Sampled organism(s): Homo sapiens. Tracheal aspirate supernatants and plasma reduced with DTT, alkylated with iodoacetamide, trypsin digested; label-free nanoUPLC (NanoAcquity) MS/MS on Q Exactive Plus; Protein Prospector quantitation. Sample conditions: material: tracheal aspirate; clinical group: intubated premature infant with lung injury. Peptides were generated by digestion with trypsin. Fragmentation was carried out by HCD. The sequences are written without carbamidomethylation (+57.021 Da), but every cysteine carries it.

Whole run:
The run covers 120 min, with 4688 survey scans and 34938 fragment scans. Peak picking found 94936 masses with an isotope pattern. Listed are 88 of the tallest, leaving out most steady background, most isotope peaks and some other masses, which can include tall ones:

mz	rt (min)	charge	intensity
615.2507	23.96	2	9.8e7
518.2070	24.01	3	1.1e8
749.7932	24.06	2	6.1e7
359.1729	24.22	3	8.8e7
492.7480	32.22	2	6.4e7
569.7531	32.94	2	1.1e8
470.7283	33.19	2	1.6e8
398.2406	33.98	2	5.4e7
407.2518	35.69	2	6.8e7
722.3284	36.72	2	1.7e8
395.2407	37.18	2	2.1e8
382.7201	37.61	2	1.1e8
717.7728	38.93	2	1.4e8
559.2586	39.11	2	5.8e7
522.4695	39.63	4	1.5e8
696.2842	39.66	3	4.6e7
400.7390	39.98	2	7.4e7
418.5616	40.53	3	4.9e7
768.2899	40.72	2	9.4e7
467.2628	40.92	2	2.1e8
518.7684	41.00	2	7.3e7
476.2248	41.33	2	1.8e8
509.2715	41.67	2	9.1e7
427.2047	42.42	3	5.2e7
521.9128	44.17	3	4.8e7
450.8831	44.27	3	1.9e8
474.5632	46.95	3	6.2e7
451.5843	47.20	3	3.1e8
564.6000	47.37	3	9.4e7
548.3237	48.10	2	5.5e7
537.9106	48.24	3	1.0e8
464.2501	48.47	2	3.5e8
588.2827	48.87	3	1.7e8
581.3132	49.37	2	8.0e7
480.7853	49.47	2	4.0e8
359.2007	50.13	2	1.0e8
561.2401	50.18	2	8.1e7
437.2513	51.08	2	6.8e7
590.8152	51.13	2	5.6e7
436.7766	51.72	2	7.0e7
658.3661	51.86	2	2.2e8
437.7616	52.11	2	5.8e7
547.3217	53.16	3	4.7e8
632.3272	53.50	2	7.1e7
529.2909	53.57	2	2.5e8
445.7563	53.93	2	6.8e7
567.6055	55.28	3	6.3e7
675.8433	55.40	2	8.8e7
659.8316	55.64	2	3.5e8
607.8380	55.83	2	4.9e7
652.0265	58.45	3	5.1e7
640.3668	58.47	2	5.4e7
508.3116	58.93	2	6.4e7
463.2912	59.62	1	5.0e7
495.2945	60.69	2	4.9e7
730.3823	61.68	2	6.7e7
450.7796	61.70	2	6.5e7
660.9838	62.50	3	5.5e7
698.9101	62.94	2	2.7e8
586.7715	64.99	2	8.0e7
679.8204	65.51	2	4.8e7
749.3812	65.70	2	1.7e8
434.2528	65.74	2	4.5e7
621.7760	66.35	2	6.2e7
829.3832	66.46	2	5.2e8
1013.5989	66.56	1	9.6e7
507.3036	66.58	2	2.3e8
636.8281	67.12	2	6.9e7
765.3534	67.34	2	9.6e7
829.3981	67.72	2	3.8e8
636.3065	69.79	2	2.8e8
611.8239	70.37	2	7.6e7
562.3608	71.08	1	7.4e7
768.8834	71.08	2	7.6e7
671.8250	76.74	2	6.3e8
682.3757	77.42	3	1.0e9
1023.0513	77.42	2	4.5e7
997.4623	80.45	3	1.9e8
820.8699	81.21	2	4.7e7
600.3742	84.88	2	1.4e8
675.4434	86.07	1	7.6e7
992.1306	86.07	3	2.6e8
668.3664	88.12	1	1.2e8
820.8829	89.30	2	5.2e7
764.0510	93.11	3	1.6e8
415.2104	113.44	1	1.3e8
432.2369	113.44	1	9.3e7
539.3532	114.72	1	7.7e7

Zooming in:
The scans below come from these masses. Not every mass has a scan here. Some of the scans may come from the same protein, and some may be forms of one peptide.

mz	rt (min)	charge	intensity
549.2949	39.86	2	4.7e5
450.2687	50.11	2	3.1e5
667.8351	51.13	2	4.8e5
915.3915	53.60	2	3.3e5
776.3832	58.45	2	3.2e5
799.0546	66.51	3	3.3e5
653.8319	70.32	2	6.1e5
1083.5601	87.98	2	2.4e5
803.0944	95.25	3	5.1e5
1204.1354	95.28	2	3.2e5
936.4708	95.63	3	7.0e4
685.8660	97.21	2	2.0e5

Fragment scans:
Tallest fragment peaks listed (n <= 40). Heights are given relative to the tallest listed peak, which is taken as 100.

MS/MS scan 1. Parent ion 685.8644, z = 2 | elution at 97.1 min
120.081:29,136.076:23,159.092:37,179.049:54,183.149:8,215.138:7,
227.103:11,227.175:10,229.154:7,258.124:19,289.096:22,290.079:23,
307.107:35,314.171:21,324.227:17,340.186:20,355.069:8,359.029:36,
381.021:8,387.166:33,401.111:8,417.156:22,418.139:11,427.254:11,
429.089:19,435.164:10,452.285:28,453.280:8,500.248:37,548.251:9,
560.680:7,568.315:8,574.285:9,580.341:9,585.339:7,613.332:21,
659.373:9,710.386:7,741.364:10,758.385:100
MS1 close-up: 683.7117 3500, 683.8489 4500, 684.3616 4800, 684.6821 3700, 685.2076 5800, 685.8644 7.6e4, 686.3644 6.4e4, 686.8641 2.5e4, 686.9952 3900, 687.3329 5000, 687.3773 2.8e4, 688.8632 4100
Top candidate: WAELLPLLQQC
Match confidence: secure, 99%
Runners-up: none close
Protein: Ribonuclease inhibitor (RNH1, P13489)
Peak assignments:
ion	m/z
y1	179.049
y2	307.107
y3	435.164
y4	548.251
y6	758.385
b2	258.124
b3	387.166
b4	500.248
b5	613.332
b6	710.386
y2-H2O	289.096
y2-NH3	290.079
y3-H2O	417.156
y3-NH3	418.139
y6-NH3	741.364
a5	585.339
internal LL	227.175
internal AEL	314.171
internal LLP	324.227
internal AELL	427.254
internal PLLQ	452.285
internal PLLQQ	580.341
immonium W	159.092

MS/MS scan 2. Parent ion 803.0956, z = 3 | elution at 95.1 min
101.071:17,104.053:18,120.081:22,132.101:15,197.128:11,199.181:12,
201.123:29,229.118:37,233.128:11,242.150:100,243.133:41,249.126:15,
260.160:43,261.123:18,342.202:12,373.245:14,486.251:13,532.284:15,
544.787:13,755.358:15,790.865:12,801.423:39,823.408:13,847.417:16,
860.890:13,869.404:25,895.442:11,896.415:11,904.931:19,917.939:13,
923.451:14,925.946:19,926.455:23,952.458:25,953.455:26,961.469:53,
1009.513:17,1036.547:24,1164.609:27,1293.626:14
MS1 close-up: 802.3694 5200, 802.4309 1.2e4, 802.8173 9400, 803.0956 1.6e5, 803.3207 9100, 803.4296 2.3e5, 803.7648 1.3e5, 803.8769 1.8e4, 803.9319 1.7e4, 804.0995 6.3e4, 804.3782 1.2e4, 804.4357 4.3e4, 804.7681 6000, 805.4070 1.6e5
Top candidate: DIIPHPSYLQEGSQGDIALLQL
Match confidence: probable, 90%
Runners-up: none close
Protein: Prostasin (PRSS8, Q16651)
Peak assignments:
ion	m/z
y1	132.101
y2	260.160
y3	373.245
b2	229.118
b3	342.202
b8	923.451
b9	1036.547
b10	1164.609
b11	1293.626
b16++	869.404
b17++	925.946
b18++	961.469
y2-H2O	242.150
y2-NH3	243.133
b16-NH3++	860.890
b18-H2O++	952.458
a2	201.123
immonium Q	101.071
b17++ isotope	926.455

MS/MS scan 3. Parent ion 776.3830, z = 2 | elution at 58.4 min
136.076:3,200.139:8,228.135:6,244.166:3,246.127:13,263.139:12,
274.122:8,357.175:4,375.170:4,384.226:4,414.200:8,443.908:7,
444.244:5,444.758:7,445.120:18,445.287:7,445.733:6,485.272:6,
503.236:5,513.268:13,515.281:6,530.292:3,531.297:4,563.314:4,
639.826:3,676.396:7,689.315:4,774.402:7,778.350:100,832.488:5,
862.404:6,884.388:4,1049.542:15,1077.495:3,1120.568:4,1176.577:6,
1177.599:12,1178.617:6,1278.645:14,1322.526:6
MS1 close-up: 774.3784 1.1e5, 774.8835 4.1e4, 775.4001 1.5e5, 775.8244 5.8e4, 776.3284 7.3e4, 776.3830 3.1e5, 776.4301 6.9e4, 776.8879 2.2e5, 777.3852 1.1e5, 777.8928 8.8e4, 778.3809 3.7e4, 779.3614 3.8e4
Top candidate: CLTGAGCGVLSSTLR
Match confidence: secure, 99%
Runners-up: none close
Protein: Ribonuclease inhibitor (RNH1, P13489)
Peak assignments:
ion	m/z
y5	563.314
y6	676.396
y8	832.488
y10	1049.542
y11	1120.568
y12	1177.599
y13	1278.645
y13++	639.826
b2	274.122
b3	375.170
a2	246.127

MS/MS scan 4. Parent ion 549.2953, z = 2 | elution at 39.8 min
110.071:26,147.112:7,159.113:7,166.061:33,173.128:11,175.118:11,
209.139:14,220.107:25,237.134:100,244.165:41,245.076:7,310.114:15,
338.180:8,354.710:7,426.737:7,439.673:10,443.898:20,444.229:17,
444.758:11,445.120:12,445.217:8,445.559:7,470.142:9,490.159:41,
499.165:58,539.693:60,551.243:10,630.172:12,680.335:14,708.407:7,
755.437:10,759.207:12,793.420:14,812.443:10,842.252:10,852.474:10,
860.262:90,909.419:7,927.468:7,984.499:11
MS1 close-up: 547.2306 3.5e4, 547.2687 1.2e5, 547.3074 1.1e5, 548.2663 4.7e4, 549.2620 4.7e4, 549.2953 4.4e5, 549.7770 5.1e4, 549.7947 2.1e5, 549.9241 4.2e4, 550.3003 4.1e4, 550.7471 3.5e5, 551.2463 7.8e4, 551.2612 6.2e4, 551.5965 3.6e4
Top candidate: LGDGPVVTDPK
Match confidence: probable, 90%
Runners-up: none close
Protein: Rho GDP-dissociation inhibitor 2 (ARHGDIB, P52566)
Peak assignments:
ion	m/z
y1	147.112
y2	244.165
y7	755.437
y8	812.443
y9	927.468
y10	984.499

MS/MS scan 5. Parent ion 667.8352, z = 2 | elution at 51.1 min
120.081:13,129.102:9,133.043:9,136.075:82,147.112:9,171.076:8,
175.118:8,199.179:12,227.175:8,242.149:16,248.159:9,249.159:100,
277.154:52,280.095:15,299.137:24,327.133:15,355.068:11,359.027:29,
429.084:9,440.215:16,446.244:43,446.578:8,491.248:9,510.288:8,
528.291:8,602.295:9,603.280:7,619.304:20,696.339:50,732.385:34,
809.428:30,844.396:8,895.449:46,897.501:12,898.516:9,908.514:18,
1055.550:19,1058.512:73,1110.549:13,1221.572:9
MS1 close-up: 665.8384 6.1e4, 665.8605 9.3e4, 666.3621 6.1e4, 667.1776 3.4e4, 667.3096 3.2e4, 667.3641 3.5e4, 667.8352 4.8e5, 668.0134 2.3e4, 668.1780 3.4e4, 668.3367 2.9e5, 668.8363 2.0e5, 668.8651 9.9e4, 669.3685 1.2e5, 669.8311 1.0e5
Top candidate: LYYYIQQDTK
Match confidence: secure, 99%
Runners-up: none close
Protein: Annexin A2 (ANXA2, P07355) (or a close relative)
Peak assignments:
ion	m/z
y1	147.112
y2	248.159
y4	491.248
y5	619.304
y6	732.385
y7	895.449
y8	1058.512
y9	1221.572
b2	277.154
b3	440.215
b4	603.280
y1-H2O	129.102
a2	249.159
internal IQ	242.149
internal YY-CO	299.137
internal YY	327.133
immonium Y	136.075

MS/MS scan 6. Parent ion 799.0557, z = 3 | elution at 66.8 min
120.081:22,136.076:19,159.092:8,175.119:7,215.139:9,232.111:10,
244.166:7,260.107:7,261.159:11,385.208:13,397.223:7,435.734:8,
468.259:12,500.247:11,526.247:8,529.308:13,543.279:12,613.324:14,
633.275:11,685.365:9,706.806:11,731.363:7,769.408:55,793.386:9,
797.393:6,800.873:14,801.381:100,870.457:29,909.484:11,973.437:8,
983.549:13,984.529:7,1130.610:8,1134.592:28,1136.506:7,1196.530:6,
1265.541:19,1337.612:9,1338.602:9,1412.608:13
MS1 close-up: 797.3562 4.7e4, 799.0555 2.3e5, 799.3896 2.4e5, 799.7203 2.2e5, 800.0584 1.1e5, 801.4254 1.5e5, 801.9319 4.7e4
Top candidate: GSYGPRPEEYEFLTPVEEAPK
Match confidence: probable, 90%
Runners-up: none close
Protein: Rho GDP-dissociation inhibitor 2 (ARHGDIB, P52566)
Peak assignments:
ion	m/z
y2	244.166
y7	769.408
y7++	385.208
y8	870.457
y8++	435.734
y9	983.549
y10	1130.610
b9	973.437
b10	1136.506
b11	1265.541
b11++	633.275
b12	1412.608
b12++	706.806
precursor-NH3+++	793.386
internal LT	215.139
internal FL	261.159
internal PVEEA	526.247
immonium F	120.081
immonium Y	136.076

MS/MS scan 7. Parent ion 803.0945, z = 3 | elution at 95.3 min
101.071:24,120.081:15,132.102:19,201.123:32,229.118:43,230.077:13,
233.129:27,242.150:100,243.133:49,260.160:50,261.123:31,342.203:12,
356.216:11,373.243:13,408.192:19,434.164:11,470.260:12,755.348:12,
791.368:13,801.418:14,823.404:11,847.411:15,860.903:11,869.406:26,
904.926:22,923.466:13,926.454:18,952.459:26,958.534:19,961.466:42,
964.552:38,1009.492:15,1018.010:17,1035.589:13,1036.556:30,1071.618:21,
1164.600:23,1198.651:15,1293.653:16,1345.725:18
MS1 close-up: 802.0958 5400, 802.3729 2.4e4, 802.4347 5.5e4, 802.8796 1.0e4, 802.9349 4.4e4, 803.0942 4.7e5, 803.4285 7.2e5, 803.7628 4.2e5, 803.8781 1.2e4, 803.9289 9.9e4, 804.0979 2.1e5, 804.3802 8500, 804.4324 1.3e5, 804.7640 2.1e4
The same precursor as scan 2 and at about the same time. Shared peaks include that scan's b9, b10, b11, b16++, b18++, y1, y2 and y3.
Top candidate: DIIPHPSYLQEGSQGDIALLQL
Match confidence: secure, 99%
Runners-up: none close
Protein: Prostasin (PRSS8, Q16651)
Peak assignments:
ion	m/z
y1	132.102
y2	260.160
y3	373.243
b2	229.118
b3	342.203
b8	923.466
b9	1036.556
b10	1164.600
b11	1293.653
b16++	869.406
b18++	961.466
b19++	1018.010
y2-H2O	242.150
y2-NH3	243.133
y3-NH3	356.216
b16-NH3++	860.903
b18-H2O++	952.459
b19-NH3++	1009.492
a2	201.123
immonium Q	101.071

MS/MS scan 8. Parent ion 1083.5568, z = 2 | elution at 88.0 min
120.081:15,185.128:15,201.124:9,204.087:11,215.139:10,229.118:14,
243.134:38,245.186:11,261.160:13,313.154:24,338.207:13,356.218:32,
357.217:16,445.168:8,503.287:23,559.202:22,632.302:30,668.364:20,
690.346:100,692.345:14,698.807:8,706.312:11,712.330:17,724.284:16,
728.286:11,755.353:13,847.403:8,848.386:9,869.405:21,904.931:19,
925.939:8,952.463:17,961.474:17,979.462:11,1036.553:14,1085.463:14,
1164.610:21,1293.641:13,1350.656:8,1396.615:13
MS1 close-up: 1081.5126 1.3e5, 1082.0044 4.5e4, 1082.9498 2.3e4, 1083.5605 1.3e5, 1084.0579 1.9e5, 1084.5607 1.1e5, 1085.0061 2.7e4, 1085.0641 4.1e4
Relative to scan 7, this peptide measures about 241.16 Da lighter. Recurring here: that scan's b2, b9, b10, b11, b16++ and b18++.
Top candidate: DIIPHPSYLQEGSQGDIALL
Match confidence: probable, 90%
Runners-up: none close
Protein: Prostasin (PRSS8, Q16651)
Peak assignments:
ion	m/z
y2	245.186
b2	229.118
b9	1036.553
b10	1164.610
b11	1293.641
b12	1350.656
b16++	869.405
b17++	925.939
b18++	961.474
b18-H2O++	952.463
a2	201.124

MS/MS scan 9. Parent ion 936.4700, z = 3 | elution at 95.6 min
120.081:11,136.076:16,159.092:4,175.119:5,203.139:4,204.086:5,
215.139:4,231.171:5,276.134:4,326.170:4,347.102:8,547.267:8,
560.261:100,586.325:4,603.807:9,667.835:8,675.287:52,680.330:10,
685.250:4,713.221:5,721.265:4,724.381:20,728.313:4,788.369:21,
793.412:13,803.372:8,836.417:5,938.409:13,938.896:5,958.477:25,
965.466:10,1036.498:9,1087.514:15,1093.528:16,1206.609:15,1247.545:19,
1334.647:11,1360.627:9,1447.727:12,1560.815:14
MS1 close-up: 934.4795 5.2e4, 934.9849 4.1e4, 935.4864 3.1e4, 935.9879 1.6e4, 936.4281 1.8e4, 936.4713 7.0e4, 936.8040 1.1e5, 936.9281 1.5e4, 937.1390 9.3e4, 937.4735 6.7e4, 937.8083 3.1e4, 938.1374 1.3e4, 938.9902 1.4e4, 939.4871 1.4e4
Top candidate: HLSDNLLGDAGLQLLCEGLLDPQCR
Match confidence: secure, 99%
Runners-up: none close
Protein: Ribonuclease inhibitor (RNH1, P13489)
Peak assignments:
ion	m/z
y1	175.119
y4	560.261
y5	675.287
y6	788.369
y8	958.477
y9	1087.514
y10	1247.545
y11	1360.627
b6	680.330
b7	793.412
b9	965.466
b10	1036.498
b11	1093.528
b11++	547.267
b12	1206.609
b12++	603.807
b13	1334.647
b13++	667.835
b14	1447.727
b14++	724.381
b15	1560.815
internal LDP	326.170
internal CEG	347.102

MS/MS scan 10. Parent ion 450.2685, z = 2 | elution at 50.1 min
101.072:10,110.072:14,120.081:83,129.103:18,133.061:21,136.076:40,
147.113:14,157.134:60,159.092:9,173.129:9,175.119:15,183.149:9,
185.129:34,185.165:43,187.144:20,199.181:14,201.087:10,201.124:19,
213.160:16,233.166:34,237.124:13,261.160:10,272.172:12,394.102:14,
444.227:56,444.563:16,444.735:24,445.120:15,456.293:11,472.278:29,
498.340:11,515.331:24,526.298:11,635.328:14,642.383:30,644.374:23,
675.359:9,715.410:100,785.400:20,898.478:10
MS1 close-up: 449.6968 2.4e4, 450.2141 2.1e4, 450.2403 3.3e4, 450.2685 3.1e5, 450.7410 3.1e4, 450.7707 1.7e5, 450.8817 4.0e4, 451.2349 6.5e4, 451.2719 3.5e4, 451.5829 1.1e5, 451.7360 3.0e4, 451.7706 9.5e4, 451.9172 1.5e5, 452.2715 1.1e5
Top candidate: ALAELNLR
Match confidence: probable, 95%
Runners-up: none close
Protein: Ribonuclease inhibitor (RNH1, P13489)
Peak assignments:
ion	m/z
y1	175.119
y4	515.331
y5	644.374
y6	715.410
b2	185.129
a2	157.134

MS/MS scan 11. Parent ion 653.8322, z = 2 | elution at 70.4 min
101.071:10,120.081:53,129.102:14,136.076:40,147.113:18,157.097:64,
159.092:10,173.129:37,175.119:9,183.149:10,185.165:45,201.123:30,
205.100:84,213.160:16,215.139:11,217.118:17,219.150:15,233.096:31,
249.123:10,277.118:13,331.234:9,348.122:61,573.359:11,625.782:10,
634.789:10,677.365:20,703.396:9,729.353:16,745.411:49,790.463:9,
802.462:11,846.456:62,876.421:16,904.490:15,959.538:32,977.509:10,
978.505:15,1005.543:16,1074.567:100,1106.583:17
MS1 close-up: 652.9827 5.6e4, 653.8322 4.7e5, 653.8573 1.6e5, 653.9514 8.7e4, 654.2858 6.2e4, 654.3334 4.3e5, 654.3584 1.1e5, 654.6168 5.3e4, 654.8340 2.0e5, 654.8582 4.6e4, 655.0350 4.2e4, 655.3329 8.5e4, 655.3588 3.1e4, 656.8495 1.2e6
Top candidate: TMDLTGDLEALK
Match confidence: secure, 99%
Runners-up: none close
Protein: Rho GDP-dissociation inhibitor 2 (ARHGDIB, P52566)
Peak assignments:
ion	m/z
y1	147.113
y3	331.234
y5	573.359
y7	745.411
y8	846.456
y9	959.538
y10	1074.567
b2	233.096
b3	348.122
y1-H2O	129.102
a2	205.100
internal LT	215.139

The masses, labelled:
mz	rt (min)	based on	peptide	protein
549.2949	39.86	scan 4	LGDGPVVTDPK	ARHGDIB
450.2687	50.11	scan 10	ALAELNLR	RNH1
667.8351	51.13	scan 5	LYYYIQQDTK	ANXA2 (or a close relative)
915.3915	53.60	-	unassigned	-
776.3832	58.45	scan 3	CLTGAGCGVLSSTLR	RNH1
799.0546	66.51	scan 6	GSYGPRPEEYEFLTPVEEAPK	ARHGDIB
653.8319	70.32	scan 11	TMDLTGDLEALK	ARHGDIB
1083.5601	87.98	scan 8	DIIPHPSYLQEGSQGDIALL	PRSS8
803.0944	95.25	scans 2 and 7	DIIPHPSYLQEGSQGDIALLQL	PRSS8
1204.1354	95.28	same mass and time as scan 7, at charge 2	DIIPHPSYLQEGSQGDIALLQL	PRSS8
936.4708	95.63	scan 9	HLSDNLLGDAGLQLLCEGLLDPQCR	RNH1
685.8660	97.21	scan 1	WAELLPLLQQC	RNH1

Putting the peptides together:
- Scans 1, 3, 9 and 10: 4 peptides of Ribonuclease inhibitor (RNH1, P13489). These scans cover residues 20-30, 57-64, 96-110 and 119-143 of its 461 residues.
- Scans 2, 7 and 8: 2 peptides of Prostasin (PRSS8, Q16651). These scans cover residues 119-140 of its 343 residues.
- Scans 4, 6 and 11: 3 peptides of Rho GDP-dissociation inhibitor 2 (ARHGDIB, P52566). These scans cover residues 53-63, 84-95 and 144-164 of its 201 residues.